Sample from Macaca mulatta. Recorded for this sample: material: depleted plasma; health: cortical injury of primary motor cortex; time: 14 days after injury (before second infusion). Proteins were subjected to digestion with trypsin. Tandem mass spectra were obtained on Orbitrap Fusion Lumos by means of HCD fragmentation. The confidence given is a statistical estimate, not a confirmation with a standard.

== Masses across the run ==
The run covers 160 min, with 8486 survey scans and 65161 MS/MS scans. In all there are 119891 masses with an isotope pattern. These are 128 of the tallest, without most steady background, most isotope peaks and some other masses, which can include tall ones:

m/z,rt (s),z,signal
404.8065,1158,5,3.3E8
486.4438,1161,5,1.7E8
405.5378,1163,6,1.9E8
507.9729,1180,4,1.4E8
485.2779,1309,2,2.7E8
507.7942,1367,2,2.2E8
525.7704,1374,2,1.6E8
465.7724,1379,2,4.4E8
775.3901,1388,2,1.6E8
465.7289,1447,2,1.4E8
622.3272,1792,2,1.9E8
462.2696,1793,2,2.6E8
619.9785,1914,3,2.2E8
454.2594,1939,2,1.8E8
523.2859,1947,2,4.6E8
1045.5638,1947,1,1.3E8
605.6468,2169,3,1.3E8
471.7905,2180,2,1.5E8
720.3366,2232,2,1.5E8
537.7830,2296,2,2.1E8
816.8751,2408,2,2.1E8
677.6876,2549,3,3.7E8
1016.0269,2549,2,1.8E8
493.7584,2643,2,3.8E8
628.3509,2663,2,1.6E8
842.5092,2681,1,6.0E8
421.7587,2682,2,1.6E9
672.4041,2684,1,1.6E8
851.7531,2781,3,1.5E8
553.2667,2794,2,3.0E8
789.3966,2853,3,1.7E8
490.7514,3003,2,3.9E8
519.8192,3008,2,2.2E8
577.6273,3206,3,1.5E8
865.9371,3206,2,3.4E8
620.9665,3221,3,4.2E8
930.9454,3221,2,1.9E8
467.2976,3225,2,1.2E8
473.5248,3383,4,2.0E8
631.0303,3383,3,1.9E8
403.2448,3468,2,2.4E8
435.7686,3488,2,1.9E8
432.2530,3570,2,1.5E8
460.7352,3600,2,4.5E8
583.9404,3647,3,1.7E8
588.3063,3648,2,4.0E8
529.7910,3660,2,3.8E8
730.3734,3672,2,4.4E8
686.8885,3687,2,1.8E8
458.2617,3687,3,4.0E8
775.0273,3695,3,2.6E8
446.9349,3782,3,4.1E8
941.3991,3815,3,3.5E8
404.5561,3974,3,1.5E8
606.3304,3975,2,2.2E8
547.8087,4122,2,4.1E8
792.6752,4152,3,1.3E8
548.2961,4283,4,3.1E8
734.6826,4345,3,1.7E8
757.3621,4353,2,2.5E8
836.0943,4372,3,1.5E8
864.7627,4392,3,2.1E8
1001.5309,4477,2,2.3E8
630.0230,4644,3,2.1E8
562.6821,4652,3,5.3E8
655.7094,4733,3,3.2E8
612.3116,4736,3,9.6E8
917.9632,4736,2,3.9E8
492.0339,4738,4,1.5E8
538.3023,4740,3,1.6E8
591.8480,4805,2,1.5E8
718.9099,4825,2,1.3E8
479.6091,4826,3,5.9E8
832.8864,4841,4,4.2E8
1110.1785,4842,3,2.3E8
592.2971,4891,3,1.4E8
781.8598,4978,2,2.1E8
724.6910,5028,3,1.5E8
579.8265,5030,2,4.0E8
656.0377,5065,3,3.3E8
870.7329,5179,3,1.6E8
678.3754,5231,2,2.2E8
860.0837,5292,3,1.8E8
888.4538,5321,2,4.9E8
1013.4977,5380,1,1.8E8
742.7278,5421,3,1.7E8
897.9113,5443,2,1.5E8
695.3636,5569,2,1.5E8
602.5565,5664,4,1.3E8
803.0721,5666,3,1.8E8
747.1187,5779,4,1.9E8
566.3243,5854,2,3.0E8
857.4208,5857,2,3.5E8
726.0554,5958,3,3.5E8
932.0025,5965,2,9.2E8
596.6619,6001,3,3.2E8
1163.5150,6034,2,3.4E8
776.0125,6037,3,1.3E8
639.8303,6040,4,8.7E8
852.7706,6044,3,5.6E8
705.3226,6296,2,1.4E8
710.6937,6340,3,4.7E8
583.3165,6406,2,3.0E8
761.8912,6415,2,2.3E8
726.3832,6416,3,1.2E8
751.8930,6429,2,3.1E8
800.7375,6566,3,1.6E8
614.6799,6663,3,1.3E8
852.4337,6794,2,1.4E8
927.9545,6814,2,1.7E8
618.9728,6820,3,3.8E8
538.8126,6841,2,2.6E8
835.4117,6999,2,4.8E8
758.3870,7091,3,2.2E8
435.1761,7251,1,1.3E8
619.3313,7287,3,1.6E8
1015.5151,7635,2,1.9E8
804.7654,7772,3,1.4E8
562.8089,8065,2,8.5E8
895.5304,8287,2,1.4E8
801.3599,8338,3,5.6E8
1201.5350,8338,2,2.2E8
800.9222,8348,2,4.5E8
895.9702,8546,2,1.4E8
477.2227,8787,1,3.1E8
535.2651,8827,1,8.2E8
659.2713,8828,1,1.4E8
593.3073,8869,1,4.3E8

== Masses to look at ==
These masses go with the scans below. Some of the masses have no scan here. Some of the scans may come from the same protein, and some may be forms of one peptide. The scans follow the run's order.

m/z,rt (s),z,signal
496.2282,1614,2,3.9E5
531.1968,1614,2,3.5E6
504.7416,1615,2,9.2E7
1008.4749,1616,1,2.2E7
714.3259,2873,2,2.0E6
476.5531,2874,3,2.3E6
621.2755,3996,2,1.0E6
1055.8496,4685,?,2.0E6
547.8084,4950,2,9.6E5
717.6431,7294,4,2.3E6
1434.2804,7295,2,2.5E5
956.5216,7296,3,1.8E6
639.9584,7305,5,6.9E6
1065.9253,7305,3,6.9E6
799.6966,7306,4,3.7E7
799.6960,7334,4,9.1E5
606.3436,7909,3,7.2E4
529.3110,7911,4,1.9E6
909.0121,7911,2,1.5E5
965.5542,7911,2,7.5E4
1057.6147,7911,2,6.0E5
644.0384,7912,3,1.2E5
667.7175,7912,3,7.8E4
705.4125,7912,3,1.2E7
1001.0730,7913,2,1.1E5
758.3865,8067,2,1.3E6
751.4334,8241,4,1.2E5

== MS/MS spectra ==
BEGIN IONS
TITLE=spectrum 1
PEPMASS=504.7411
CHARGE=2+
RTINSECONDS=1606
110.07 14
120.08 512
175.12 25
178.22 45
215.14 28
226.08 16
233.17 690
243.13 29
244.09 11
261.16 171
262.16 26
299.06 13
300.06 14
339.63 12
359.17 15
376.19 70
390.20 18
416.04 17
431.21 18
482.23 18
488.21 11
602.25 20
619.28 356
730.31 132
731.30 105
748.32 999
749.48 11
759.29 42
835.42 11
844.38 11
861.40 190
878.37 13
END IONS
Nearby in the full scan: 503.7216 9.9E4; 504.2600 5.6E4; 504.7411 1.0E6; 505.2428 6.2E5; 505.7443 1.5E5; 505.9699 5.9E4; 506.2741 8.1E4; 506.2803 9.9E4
Peptide matches:
  FLENENSR: 0.99
Ion assignments: Imm-F (120.08), y1 (175.12), internal LE-CO (215.14), internal EN-H2O (226.08), a2 (233.17), internal LE (243.13), internal EN (244.09), b2 (261.16), y2 (262.16), y3-NH3 (359.17), y3 (376.19), b3 (390.20), y7 2+ (431.21), y4-NH3 (488.21), y5-NH3 (602.25), y5 (619.28), b6-NH3 (730.31), y6-NH3 (731.30), y6 (748.32), y7-NH3 (844.38), y7 (861.40)

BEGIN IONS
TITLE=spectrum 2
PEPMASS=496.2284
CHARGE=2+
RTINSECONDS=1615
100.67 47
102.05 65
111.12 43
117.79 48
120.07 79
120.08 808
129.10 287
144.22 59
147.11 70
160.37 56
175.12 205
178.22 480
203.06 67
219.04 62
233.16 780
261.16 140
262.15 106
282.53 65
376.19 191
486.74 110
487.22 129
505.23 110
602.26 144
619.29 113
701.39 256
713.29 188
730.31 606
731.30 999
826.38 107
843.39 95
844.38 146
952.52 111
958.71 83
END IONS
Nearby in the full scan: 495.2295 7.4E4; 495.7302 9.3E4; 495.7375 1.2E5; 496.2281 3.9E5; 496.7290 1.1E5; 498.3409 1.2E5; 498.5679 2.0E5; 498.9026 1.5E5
Relative to scan 1, this peptide measures about 17.03 Da lighter. Recurring here: scan 1's b2, y1, y2 and y3. Shifted by that mass: scan 1's y5 to 602.26, y6 to 731.30, y7 to 844.38.
Peptide matches:
  FLEN[-17.0265]ENSR: 0.70
  anything else: 0.30
Ion assignments: Imm-E (102.05), Imm-F (120.08), y1 (175.12), a2 (233.16), b2 (261.16), y2 (262.15), y3 (376.19), b4 (487.22), y4 (505.23), y5 (602.26), b6-NH3 (713.29), b6 (730.31), y6 (731.30), y7-H2O (826.38), y7 (844.38)

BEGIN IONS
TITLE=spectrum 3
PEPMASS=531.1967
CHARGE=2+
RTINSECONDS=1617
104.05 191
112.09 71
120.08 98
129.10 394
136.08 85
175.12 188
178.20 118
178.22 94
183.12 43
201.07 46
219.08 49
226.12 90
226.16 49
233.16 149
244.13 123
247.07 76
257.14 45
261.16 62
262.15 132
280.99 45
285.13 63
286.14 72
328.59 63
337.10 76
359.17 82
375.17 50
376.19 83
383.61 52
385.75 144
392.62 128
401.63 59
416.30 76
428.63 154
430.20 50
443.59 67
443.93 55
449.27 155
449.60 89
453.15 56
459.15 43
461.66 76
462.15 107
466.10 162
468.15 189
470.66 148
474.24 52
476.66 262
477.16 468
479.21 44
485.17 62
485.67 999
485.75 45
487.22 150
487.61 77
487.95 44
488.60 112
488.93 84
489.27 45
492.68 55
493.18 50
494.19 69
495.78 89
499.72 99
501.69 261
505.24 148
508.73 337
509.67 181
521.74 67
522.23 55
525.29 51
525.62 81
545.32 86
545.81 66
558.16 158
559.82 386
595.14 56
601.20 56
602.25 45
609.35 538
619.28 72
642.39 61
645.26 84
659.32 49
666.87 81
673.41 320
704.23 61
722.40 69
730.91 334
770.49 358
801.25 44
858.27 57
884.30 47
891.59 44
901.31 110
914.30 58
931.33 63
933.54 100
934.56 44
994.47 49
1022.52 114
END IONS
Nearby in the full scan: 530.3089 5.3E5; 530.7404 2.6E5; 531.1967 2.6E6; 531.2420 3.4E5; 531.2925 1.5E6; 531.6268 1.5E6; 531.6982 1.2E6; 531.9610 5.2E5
Peptide matches:
  FLENENSR + an iron(III) ion in place of three protons (+52.911 Da) (site open): 0.40
  anything else: 0.60
Ion assignments: Imm-R-NH3 (112.09), Imm-F (120.08), y1 (175.12), a2 (233.16), b2 (261.16), y2 (262.15), y3-NH3 (359.17), y3 (376.19), y4-H2O (487.22), y4 (505.24), y5-NH3 (602.25), y5 (619.28)

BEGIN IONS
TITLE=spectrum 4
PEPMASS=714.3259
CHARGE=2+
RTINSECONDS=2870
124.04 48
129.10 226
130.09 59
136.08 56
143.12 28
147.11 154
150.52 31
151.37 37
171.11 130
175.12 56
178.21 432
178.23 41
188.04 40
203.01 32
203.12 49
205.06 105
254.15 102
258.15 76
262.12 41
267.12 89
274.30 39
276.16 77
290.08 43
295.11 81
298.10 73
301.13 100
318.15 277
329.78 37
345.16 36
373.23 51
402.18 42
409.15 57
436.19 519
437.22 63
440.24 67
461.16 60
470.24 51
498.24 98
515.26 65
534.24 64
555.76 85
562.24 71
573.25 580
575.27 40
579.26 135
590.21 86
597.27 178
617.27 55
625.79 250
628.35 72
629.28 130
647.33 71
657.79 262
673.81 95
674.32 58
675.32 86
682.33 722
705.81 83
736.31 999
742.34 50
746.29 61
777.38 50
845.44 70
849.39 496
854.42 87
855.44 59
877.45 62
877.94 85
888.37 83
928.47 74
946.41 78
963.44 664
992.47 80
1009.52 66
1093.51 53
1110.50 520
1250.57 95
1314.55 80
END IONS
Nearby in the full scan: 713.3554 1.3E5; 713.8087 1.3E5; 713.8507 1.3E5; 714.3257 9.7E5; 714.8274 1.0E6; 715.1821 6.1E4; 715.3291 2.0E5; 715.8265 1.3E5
Peptide matches:
  LGM[+15.9949]FNIYHC[+57.0215]EK: 0.99
Ion assignments: y1-H2O (129.10), y1-NH3 (130.09), Imm-Y (136.08), a2 (143.12), y1 (147.11), b2 (171.11), internal GM[+15.9949] (205.06), b3-CH4SO (254.15), y2-H2O (258.15), internal FN (262.12), internal M[+15.9949]F-CO (267.12), y2 (276.16), internal C[+57.0215]E (290.08), internal M[+15.9949]F (295.11), internal HC[+57.0215] (298.10), internal YH (301.13), b3 (318.15), y3 (436.19), internal YHC[+57.0215] (461.16), b5-CH4SO (515.26), y8 2+ (555.76), b5-NH3 (562.24), y4 (573.25), b5 (579.26), internal YHC[+57.0215]E (590.21), y9-CH4SO 2+ (597.27), y10-CH4SO 2+ (625.79), b6-CH4SO (628.35), y9 2+ (629.28), y10 2+ (657.79), b6-NH3 (675.32), precursor-CH4SO 2+ (682.33), precursor-NH3 2+ (705.81), y5 (736.31), y6 (849.39), b8-CH4SO (928.47), y7-NH3 (946.41), y7 (963.44), b8 (992.47), y8 (1110.50), y10-CH4SO (1250.57), y10 (1314.55)

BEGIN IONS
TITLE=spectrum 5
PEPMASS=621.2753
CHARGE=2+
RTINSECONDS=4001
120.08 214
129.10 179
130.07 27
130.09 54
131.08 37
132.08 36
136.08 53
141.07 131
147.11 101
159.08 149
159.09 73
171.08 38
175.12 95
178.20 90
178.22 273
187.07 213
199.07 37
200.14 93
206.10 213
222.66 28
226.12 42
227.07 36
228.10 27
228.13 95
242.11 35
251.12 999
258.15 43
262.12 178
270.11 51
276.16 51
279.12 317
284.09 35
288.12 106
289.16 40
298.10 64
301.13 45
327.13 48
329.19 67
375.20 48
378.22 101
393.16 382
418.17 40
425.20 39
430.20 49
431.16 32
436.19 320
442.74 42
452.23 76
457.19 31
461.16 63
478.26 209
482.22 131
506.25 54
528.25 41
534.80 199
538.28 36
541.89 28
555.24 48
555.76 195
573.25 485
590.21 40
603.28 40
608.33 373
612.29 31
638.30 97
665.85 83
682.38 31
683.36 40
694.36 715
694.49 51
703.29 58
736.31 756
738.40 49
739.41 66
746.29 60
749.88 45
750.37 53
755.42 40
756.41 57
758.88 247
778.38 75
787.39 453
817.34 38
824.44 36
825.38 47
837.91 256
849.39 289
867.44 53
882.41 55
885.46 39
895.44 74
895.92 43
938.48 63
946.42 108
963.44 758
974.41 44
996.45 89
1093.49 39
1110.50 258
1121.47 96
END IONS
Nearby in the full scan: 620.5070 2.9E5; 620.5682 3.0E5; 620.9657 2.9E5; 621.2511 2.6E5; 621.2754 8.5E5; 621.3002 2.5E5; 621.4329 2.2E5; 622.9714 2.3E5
Relative to scan 4, the neutral mass is about 186.10 Da lighter. The peaks in common include scan 4's y1, y3, y4, y5, y6, y7, y8 and y8 2+. Shifted by that mass: scan 4's b5 to 393.16 (b3 here).
Peptide matches:
  MFNIYHC[+57.0215]EK: 0.99
Ion assignments: Imm-F (120.08), y1-H2O (129.10), y1-NH3 (130.09), Imm-Y (136.08), y1 (147.11), internal NI-CO (200.14), internal NI (228.13), a2 (251.12), y2-H2O (258.15), internal FN (262.12), b2 (279.12), internal HC[+57.0215] (298.10), internal YH (301.13), internal FNI (375.20), b3 (393.16), y3-H2O (418.17), y6 2+ (425.20), y3 (436.19), internal YHC[+57.0215] (461.16), y7 2+ (482.22), b4 (506.25), internal NIYH (528.25), y4-H2O (555.24), y8 2+ (555.76), y4 (573.25), y5 (736.31), y6 (849.39), y7-NH3 (946.42), y7 (963.44), y8 (1110.50)

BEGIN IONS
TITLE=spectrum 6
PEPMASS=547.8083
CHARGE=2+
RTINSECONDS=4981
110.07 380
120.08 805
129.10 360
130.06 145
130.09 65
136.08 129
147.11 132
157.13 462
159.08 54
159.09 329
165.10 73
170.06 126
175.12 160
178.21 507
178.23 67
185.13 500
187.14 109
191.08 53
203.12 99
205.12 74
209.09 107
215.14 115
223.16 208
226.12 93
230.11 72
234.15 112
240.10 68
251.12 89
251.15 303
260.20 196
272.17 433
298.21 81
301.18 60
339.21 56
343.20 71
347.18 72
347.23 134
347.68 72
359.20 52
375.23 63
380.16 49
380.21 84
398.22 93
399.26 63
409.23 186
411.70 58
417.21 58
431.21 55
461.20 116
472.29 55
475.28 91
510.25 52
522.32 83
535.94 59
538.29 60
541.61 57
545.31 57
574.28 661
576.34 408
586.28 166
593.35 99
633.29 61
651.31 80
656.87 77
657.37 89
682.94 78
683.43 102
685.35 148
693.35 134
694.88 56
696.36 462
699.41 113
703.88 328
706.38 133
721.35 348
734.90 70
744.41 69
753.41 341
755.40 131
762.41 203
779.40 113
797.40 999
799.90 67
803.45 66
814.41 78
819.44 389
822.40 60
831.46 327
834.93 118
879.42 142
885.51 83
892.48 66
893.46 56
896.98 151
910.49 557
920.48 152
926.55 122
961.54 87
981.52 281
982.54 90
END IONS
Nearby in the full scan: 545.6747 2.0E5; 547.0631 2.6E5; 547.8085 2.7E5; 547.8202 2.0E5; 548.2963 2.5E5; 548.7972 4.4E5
Peptide matches:
  LAITGTYDLK: 0.99
Ion assignments: y1-H2O (129.10), y1-NH3 (130.09), Imm-Y (136.08), y1 (147.11), a2 (157.13), b2 (185.13), y2 (260.20), b3 (298.21), internal AITG (343.20), y3 (375.23), b4 (399.26), y4 (538.29), y6 (696.36), y7-H2O (779.40), y7 (797.40), y8-H2O (892.48), y8-NH3 (893.46), y8 (910.49), y9 (981.52)
Likely interfering peptide: HLFMGVVSLRSPSGEALHPR, 4+, precursor 548.30. Ions: y1 (175.12), b2 (251.15), y2 (272.17), b3 (398.22), y3 (409.23), y4 (522.32), b5 (586.28), y5 (593.35), b6 (685.35)

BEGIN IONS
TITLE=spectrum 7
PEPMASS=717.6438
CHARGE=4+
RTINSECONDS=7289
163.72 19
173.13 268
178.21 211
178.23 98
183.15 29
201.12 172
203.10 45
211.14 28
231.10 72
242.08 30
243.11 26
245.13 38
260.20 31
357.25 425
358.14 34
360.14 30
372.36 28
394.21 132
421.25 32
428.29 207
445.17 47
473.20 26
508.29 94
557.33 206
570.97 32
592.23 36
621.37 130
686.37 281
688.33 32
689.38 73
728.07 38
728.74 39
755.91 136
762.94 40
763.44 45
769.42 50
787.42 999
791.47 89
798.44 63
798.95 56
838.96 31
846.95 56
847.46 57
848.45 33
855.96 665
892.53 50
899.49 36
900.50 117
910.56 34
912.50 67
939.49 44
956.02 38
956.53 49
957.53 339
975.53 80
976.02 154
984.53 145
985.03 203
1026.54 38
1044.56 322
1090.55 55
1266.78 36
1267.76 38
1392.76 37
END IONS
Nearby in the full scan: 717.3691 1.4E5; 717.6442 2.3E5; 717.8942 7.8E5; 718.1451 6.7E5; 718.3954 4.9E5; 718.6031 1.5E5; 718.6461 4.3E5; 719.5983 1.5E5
Peptide matches:
  TVLGHLGITKVFSNGADLSGITEEAPLK: 0.99
Ion assignments: a2 (173.13), internal PL-CO (183.15), b2 (201.12), internal TE-CO (203.10), internal PL (211.14), internal TE (231.10), internal NGA (243.11), y2 (260.20), y3 (357.25), internal NGAD (358.14), internal TEE (360.14), y7 2+ (394.21), internal LGHL (421.25), y4 (428.29), b5 (508.29), y5 (557.33), b17 3+ (570.97), b6 (621.37), y6 (686.37), b22 3+ (728.07), b15 2+ (762.94), b15 2+ 13C (763.44), y7-H2O (769.42), y7 (787.42), b17 2+ (855.96), b9 (892.53), y8 (900.50), b19 2+ (956.02), b19 2+ 13C (956.53), y9 (957.53), b20-H2O 2+ (975.53), b20-NH3 2+ (976.02), b20 2+ (984.53), b20 2+ 13C (985.03), y10-H2O (1026.54), y10 (1044.56)

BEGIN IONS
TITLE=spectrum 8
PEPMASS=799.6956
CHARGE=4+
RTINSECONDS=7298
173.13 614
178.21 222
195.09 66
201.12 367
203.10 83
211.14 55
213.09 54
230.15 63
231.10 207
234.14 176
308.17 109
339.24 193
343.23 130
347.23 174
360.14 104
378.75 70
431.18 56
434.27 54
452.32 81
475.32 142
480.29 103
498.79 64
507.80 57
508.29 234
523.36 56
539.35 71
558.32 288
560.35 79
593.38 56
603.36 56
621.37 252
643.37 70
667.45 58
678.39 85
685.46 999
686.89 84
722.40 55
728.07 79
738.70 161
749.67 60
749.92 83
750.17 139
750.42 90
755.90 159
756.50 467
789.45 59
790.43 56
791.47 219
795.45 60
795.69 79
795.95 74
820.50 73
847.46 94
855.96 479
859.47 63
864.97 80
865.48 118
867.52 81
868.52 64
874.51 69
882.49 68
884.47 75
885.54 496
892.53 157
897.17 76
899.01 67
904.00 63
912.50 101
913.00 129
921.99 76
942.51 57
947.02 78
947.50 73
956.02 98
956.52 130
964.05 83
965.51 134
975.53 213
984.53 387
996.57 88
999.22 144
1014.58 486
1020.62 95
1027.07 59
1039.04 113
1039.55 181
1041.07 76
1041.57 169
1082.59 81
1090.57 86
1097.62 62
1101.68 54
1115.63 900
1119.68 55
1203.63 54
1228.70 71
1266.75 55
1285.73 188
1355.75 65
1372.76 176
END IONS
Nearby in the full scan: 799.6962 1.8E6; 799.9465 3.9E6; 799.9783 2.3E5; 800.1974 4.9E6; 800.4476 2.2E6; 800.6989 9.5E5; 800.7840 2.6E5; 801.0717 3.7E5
Against scan 7, the neutral mass is about 328.21 Da heavier. Recurring here: that scan's b2, b5, b6, b9, b17 2+, b19 2+, b20 2+ and b22 3+. Shifted by that mass: that scan's y3 to 685.46 (y6 here), y4 to 756.50 (y7 here), y5 to 885.54 (y8 here), y6 to 1014.58 (y9 here), y7 to 1115.63 (y10 here).
Peptide matches:
  TVLGHLGITKVFSNGADLSGITEEAPLKLSK: 0.99
Ion assignments: a2 (173.13), internal GH (195.09), b2 (201.12), internal TE-CO (203.10), internal PL (211.14), internal TE-H2O (213.09), internal TK (230.15), internal TE (231.10), y2 (234.14), internal LGH (308.17), internal PLK (339.24), y6 2+ (343.23), y3 (347.23), internal TEE (360.14), y7 2+ (378.75), internal TEEA (431.18), y8-H2O 2+ (434.27), internal PLKL (452.32), y4 (475.32), a5 (480.29), y9-H2O 2+ (498.79), y9 2+ (507.80), b5 (508.29), internal PLKLS (539.35), y10 2+ (558.32), b11 2+ (560.35), a6 (593.38), b6-H2O (603.36), b6 (621.37), y12 2+ (643.37), y6-H2O (667.45), b7 (678.39), y6 (685.46), y13 2+ (686.89), b22 3+ (728.07), y29 4+ (749.67), y29 4+ 13C (749.92), y29 4+ 13C2 (750.17), y29 4+ 13C3 (750.42), y7 (756.50), b16-H2O 2+ (789.45), b8 (791.47), precursor-NH3 4+ (795.45), precursor-NH3 4+ 13C (795.69), precursor-NH3 4+ 13C2 (795.95), b17-NH3 2+ (847.46), b17 2+ (855.96), y17 2+ (864.97), y17 2+ 13C (865.48), y8-H2O (867.52), y8-NH3 (868.52), b9-H2O (874.51), y8 (885.54), b9 (892.53), b18-NH3 2+ (904.00), b18 2+ (912.50), b18 2+ 13C (913.00), y18 2+ (921.99), y27 3+ (942.51), b19-H2O 2+ (947.02), b19-NH3 2+ (947.50), b19 2+ (956.02), b19 2+ 13C (956.52), y19 2+ (965.51), b20-H2O 2+ (975.53), b20 2+ (984.53), y9-H2O (996.57), y29 3+ (999.22), y9 (1014.58), b10 (1020.62), y20 2+ (1039.04), y20 2+ 13C (1039.55), b21 2+ (1041.07), b21 2+ 13C (1041.57), b22-H2O 2+ (1082.59), y10-H2O (1097.62), b11-H2O (1101.68), y10 (1115.63), b11 (1119.68), b12 (1266.75), y12 (1285.73), y13-NH3 (1355.75), y13 (1372.76)

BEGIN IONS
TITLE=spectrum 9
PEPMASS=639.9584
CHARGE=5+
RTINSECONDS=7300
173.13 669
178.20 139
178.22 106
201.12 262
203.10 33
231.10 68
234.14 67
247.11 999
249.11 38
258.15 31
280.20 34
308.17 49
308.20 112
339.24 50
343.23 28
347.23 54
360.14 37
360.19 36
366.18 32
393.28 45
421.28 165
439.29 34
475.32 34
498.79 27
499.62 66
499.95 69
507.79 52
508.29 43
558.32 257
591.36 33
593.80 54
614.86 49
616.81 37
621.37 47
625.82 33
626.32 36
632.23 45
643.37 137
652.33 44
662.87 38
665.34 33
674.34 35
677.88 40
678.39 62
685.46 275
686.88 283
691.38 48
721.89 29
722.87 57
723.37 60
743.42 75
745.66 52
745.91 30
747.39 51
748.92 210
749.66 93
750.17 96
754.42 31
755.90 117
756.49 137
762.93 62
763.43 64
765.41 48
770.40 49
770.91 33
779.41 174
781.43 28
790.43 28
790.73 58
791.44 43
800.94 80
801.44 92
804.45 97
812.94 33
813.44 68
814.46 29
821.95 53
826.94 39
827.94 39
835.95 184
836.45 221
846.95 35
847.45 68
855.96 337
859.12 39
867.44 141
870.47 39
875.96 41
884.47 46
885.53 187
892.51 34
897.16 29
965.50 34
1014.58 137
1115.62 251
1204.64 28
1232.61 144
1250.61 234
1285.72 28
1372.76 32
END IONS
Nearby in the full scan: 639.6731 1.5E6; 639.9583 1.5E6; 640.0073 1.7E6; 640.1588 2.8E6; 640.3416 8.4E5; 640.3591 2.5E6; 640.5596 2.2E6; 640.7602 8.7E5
Same neutral mass as scan 8, at another charge and at about the same time. The peaks in common include scan 8's y9 2+, y10, y10 2+, y12, y12 2+, y13, y13 2+ and y19 2+.
Peptide matches:
  TVLGHLGITKVFSNGADLSGITEEAPLKLSK: 0.99
Ion assignments: a2 (173.13), b2 (201.12), internal TE-CO (203.10), internal TE (231.10), y2 (234.14), internal LSG (258.15), internal LGH (308.17), internal PLK (339.24), y6 2+ (343.23), y3 (347.23), internal TEE (360.14), y4 (475.32), y9-H2O 2+ (498.79), y9 2+ (507.79), b5 (508.29), y10 2+ (558.32), y11 2+ (614.86), b6 (621.37), y12 2+ (643.37), y13-H2O 2+ (677.88), b7 (678.39), y6 (685.46), y13 2+ (686.88), y14 2+ (743.42), b15-NH3 2+ (754.42), y7 (756.49), b15 2+ (762.93), b15 2+ 13C (763.43), y15 2+ (800.94), y15 2+ 13C (801.44), y16-NH3 2+ (827.94), y16 2+ (836.45), b17-H2O 2+ (846.95), b17-NH3 2+ (847.45), b17 2+ (855.96), y25 3+ (859.12), y8 (885.53), b9 (892.51), y19 2+ (965.50), y9 (1014.58), y10 (1115.62), y12 (1285.72), y13 (1372.76)

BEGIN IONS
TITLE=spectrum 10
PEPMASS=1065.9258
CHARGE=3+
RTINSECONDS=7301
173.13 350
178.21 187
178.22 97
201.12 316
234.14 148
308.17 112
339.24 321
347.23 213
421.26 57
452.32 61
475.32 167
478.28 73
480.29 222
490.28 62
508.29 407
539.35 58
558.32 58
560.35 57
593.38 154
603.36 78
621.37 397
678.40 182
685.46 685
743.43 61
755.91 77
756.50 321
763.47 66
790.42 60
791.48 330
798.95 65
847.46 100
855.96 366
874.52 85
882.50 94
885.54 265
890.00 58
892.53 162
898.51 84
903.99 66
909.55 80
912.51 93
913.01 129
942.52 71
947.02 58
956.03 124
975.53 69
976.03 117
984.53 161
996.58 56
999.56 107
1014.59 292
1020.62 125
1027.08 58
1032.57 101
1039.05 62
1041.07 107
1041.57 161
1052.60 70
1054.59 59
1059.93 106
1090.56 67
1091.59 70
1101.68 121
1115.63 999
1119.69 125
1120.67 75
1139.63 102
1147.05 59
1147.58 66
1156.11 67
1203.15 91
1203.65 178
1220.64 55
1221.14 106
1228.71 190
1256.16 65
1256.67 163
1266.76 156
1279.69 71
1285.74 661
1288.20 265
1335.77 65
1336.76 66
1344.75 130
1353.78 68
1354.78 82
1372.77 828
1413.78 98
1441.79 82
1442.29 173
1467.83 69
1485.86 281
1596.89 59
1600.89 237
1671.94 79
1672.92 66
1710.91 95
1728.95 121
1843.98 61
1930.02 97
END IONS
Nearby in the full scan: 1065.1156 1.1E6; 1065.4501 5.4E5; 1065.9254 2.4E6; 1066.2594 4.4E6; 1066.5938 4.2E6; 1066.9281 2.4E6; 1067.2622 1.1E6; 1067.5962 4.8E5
Same neutral mass as scan 9, in a different charge state and at about the same time. Shared peaks include scan 9's y7, y8, y9, y10, y10 2+, y12, y13 and y14 2+.
Peptide matches:
  TVLGHLGITKVFSNGADLSGITEEAPLKLSK: 0.99
Ion assignments: a2 (173.13), b2 (201.12), y2 (234.14), internal LGH (308.17), internal PLK (339.24), y3 (347.23), internal LGHL (421.26), internal PLKL (452.32), y4 (475.32), a5 (480.29), b5-H2O (490.28), b5 (508.29), internal PLKLS (539.35), y10 2+ (558.32), b11 2+ (560.35), a6 (593.38), b6-H2O (603.36), b6 (621.37), b7 (678.40), y6 (685.46), y14 2+ (743.43), y7 (756.50), b8 (791.48), b17-NH3 2+ (847.46), b17 2+ (855.96), b9-H2O (874.52), y8 (885.54), b9 (892.53), b18-NH3 2+ (903.99), b18 2+ (912.51), b18 2+ 13C (913.01), b19-H2O 2+ (947.02), b19 2+ (956.03), b20-H2O 2+ (975.53), b20-NH3 2+ (976.03), b20 2+ (984.53), y9-H2O (996.58), y9 (1014.59), b10 (1020.62), y20 2+ (1039.05), b21 2+ (1041.07), b21 2+ 13C (1041.57), precursor-H2O 3+ (1059.93), b22 2+ (1091.59), b11-H2O (1101.68), y10 (1115.63), b11 (1119.69), y23 2+ (1203.15), y23 2+ 13C (1203.65), b24 2+ (1220.64), b24 2+ 13C (1221.14), y11 (1228.71), b25 2+ (1256.16), b25 2+ 13C (1256.67), b12 (1266.76), y25-NH3 2+ (1279.69), y12 (1285.74), y25 2+ (1288.20), b13-H2O (1335.77), b13-NH3 (1336.76), y26 2+ (1344.75), b13 (1353.78), b13 13C (1354.78), y13 (1372.77), y28 2+ (1441.79), y28 2+ 13C (1442.29), b14 (1467.83), y14 (1485.86), y15 (1600.89), b17 (1710.91), y17 (1728.95), y19 (1930.02)

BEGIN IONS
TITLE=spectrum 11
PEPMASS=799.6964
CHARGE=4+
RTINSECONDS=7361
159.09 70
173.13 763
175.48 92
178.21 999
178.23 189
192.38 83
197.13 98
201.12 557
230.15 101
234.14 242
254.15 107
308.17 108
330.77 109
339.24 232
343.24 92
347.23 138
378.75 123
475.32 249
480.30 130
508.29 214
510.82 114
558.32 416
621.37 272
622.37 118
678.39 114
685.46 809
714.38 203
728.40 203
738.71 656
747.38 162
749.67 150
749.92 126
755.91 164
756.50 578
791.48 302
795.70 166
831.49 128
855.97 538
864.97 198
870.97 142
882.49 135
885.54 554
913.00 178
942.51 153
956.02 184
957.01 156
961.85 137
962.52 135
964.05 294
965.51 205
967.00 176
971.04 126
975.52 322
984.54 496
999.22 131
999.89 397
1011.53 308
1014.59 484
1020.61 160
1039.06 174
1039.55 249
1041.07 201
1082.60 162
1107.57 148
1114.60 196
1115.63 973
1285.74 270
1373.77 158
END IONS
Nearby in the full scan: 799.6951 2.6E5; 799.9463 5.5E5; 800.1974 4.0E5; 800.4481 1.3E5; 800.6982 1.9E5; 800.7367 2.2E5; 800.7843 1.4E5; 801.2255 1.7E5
The same neutral mass as scan 9, at another charge. Shared peaks include that scan's y6 2+, y7, y8, y9, y10, y10 2+, y12 and y19 2+.
Peptide matches:
  TVLGHLGITKVFSNGADLSGITEEAPLKLSK: 0.99
Ion assignments: a2 (173.13), b2 (201.12), internal TK (230.15), y2 (234.14), internal LGH (308.17), internal PLK (339.24), y6 2+ (343.24), y3 (347.23), y7 2+ (378.75), y4 (475.32), b5 (508.29), b10 2+ (510.82), y10 2+ (558.32), b6 (621.37), b7 (678.39), y6 (685.46), y29 4+ (749.67), y29 4+ 13C (749.92), y7 (756.50), b8 (791.48), b17 2+ (855.97), y17 2+ (864.97), y8 (885.54), y18-H2O 2+ (913.00), y27 3+ (942.51), b19 2+ (956.02), y19-NH3 2+ (957.01), y19 2+ (965.51), b20-H2O 2+ (975.52), b20 2+ (984.54), y29 3+ (999.22), y9 (1014.59), b10 (1020.61), y20 2+ (1039.06), y20 2+ 13C (1039.55), b21 2+ (1041.07), b22-H2O 2+ (1082.60), y10 (1115.63), y12 (1285.74)

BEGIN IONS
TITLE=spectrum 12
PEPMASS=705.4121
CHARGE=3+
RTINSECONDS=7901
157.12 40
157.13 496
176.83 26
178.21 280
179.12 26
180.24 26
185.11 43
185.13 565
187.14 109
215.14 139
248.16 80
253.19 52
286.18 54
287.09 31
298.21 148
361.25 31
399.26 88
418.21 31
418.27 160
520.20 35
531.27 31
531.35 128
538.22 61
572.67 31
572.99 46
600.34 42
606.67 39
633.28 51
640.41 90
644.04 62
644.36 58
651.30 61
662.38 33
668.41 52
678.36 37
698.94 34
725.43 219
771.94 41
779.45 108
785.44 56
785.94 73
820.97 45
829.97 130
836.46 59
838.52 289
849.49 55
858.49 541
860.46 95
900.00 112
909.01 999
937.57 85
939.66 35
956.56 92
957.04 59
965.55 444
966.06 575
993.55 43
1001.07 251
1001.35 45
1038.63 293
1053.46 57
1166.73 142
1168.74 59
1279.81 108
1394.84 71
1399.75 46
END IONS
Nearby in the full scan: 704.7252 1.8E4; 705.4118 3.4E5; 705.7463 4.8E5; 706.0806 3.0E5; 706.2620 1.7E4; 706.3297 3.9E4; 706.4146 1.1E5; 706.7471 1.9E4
Compared with scan 6, the neutral mass is about 1019.61 Da heavier. The peaks in common include scan 6's b2, b3 and b4. Shifted by that mass: scan 6's y1 to 1166.73 (y11 here), y2 to 1279.81 (y12 here), y3 to 1394.84 (y13 here).
Peptide matches:
  LAITGTYDLKTVLGHLGITK: 0.99
Ion assignments: a2 (157.13), b2 (185.13), internal IT-CO (187.14), internal IT (215.14), y2 (248.16), internal AIT (286.18), b3 (298.21), y3 (361.25), b4 (399.26), y4 (418.27), y5 (531.35), y12 2+ (640.41), y18 3+ (644.04), y6 (668.41), y7 (725.43), y14 2+ (779.45), y15-H2O 2+ (820.97), y15 2+ (829.97), y8 (838.52), y16-H2O 2+ (849.49), y16 2+ (858.49), y17-H2O 2+ (900.00), y17 2+ (909.01), y9 (937.57), y18-H2O 2+ (956.56), y18-NH3 2+ (957.04), y18 2+ (965.55), y18 2+ 13C (966.06), y19 2+ (1001.07), y10 (1038.63), y11 (1166.73), y12 (1279.81), y13 (1394.84)

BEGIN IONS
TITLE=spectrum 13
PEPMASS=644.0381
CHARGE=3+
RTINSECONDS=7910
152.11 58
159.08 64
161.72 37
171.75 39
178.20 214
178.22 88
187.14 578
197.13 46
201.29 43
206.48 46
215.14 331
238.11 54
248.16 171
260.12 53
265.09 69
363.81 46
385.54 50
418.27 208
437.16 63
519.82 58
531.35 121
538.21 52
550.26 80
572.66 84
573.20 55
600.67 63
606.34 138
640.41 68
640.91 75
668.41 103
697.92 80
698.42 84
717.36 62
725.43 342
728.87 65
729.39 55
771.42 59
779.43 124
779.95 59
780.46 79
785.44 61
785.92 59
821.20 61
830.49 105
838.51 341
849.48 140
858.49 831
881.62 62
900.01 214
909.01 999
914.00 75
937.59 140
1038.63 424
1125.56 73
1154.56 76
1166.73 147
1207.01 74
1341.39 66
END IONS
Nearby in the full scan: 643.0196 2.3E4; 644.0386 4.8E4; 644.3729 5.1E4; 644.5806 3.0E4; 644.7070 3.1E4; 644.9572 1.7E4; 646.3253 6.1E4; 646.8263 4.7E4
Relative to scan 12, this peptide measures about 184.12 Da lighter. The two peak together, so the shorter may have broken off the longer in the ion source. The peaks in common include that scan's y7, y8, y9, y10, y11, y12 2+, y16 2+ and y17 2+. Moved by the same mass: that scan's b4 to 215.14 (b2 here).
Peptide matches:
  ITGTYDLKTVLGHLGITK: 0.99
Ion assignments: internal TG (159.08), a2 (187.14), b2-H2O (197.13), b2 (215.14), y2 (248.16), internal TGT (260.12), y4 (418.27), internal GTYD (437.16), y10 2+ (519.82), y5 (531.35), y16 3+ (572.66), y17 3+ (606.34), y12 2+ (640.41), y12 2+ 13C (640.91), y6 (668.41), y13 2+ (697.92), y13 2+ 13C (698.42), y7 (725.43), b15 2+ (785.44), y8 (838.51), y16-H2O 2+ (849.48), y16 2+ (858.49), y17-H2O 2+ (900.01), y17 2+ (909.01), y9 (937.59), y10 (1038.63), y11 (1166.73)

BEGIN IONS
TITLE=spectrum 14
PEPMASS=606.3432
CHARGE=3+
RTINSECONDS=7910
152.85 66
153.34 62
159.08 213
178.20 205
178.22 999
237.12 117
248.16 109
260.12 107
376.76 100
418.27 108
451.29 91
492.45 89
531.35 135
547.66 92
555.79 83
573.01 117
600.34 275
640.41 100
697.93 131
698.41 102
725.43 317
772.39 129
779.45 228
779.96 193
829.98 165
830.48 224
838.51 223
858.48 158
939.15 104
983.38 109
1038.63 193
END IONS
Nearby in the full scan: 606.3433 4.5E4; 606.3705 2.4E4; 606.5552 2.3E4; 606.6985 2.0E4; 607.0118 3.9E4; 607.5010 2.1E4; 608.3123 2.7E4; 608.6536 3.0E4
Compared with scan 13, the neutral mass is about 113.08 Da lighter. Recurring here: scan 13's y4, y5, y7, y8, y10, y12 2+, y13 2+ and y16 2+.
Peptide matches:
  TGTYDLKTVLGHLGITK: 0.99
Ion assignments: b2 (159.08), y2 (248.16), b3 (260.12), y4 (418.27), y5 (531.35), precursor-H2O 3+ (600.34), y12 2+ (640.41), y13 2+ (697.93), y7 (725.43), y14 2+ (779.45), y15 2+ (829.98), y15 2+ 13C (830.48), y8 (838.51), y16 2+ (858.48), y10 (1038.63)

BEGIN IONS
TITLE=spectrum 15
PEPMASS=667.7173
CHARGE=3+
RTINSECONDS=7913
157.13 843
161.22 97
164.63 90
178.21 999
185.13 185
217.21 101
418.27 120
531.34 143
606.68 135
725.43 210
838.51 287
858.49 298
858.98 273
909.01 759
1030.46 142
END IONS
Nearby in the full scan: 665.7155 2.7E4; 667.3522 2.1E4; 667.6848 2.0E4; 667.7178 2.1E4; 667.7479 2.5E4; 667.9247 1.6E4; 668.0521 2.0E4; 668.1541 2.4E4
Compared with scan 13, the neutral mass is about 71.04 Da heavier. The two peak together, so the shorter may have broken off the longer in the ion source. The peaks in common include that scan's y4, y5, y7, y8, y16 2+ and y17 2+.
Peptide matches:
  AITGTYDLKTVLGHLGITK: 0.90
Ion assignments: a2 (157.13), b2 (185.13), y4 (418.27), y5 (531.34), y7 (725.43), y8 (838.51), y16 2+ (858.49), y17 2+ (909.01)

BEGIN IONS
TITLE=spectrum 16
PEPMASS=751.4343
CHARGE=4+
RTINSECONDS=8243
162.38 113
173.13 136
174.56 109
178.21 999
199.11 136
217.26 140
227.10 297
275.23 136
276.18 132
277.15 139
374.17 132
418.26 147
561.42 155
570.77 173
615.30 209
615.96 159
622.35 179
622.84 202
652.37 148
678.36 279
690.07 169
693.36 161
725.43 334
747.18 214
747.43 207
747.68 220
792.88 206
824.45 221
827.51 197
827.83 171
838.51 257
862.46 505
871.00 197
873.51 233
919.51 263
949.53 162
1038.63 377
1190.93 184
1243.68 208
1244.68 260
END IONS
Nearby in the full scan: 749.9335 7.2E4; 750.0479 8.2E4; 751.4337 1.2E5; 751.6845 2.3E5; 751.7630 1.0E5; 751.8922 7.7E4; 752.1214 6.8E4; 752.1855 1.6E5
Against scan 12, this peptide measures about 888.49 Da heavier. The peaks in common include that scan's y4, y7, y8 and y10.
Peptide matches:
  SANLHLPRLAITGTYDLKTVLGHLGITK: 0.60
  anything else: 0.40
Ion assignments: y4 (418.26), y7 (725.43), precursor-NH3 4+ (747.18), precursor-NH3 4+ 13C (747.43), precursor-NH3 4+ 13C2 (747.68), y8 (838.51), b16 2+ (862.46), y10 (1038.63)

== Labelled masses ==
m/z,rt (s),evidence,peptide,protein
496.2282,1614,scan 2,FLEN[-17.0265]ENSR (uncertain),"SERPINA1, if the peptide is right"
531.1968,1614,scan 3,"FLENENSR, carrying an iron(III) ion in place of three protons (+52.911 Da) at an undetermined site (only a guess)","SERPINA1, if the peptide is right"
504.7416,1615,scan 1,FLENENSR,SERPINA1
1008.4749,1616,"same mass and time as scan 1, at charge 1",FLENENSR,SERPINA1
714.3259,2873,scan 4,LGM[+15.9949]FNIYHC[+57.0215]EK,SERPINA1
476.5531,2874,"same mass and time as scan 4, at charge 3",LGM[+15.9949]FNIYHC[+57.0215]EK,SERPINA1
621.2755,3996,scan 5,MFNIYHC[+57.0215]EK,SERPINA1
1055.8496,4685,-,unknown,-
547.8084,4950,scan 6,LAITGTYDLK,SERPINA1
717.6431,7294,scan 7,TVLGHLGITKVFSNGADLSGITEEAPLK,SERPINA1
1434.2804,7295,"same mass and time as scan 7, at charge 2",TVLGHLGITKVFSNGADLSGITEEAPLK,SERPINA1
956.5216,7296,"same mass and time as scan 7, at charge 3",TVLGHLGITKVFSNGADLSGITEEAPLK,SERPINA1
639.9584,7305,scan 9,TVLGHLGITKVFSNGADLSGITEEAPLKLSK,SERPINA1
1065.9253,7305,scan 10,TVLGHLGITKVFSNGADLSGITEEAPLKLSK,SERPINA1
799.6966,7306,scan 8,TVLGHLGITKVFSNGADLSGITEEAPLKLSK,SERPINA1
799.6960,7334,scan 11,TVLGHLGITKVFSNGADLSGITEEAPLKLSK,SERPINA1
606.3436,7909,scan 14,TGTYDLKTVLGHLGITK,SERPINA1
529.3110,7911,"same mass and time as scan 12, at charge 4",LAITGTYDLKTVLGHLGITK,SERPINA1
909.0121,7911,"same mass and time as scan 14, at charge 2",TGTYDLKTVLGHLGITK,SERPINA1
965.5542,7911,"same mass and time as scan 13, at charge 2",ITGTYDLKTVLGHLGITK,SERPINA1
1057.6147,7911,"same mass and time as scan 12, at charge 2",LAITGTYDLKTVLGHLGITK,SERPINA1
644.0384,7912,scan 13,ITGTYDLKTVLGHLGITK,SERPINA1
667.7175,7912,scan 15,AITGTYDLKTVLGHLGITK,SERPINA1
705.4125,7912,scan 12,LAITGTYDLKTVLGHLGITK,SERPINA1
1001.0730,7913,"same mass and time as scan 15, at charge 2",AITGTYDLKTVLGHLGITK,SERPINA1
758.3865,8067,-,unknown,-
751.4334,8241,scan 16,SANLHLPRLAITGTYDLKTVLGHLGITK (uncertain),"SERPINA1, if the peptide is right"

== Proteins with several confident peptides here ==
- Scans 1, 4, 5, 6, 7, 8, 9, 10, 11, 12, 13, 14 and 15: 10 peptides of Alpha-1-antitrypsin (SERPINA1, F6U0C8). These scans cover residues 288-298, 339-346 and 355-395 of its 458 residues. Scans 2, 3 and 16 may belong here too.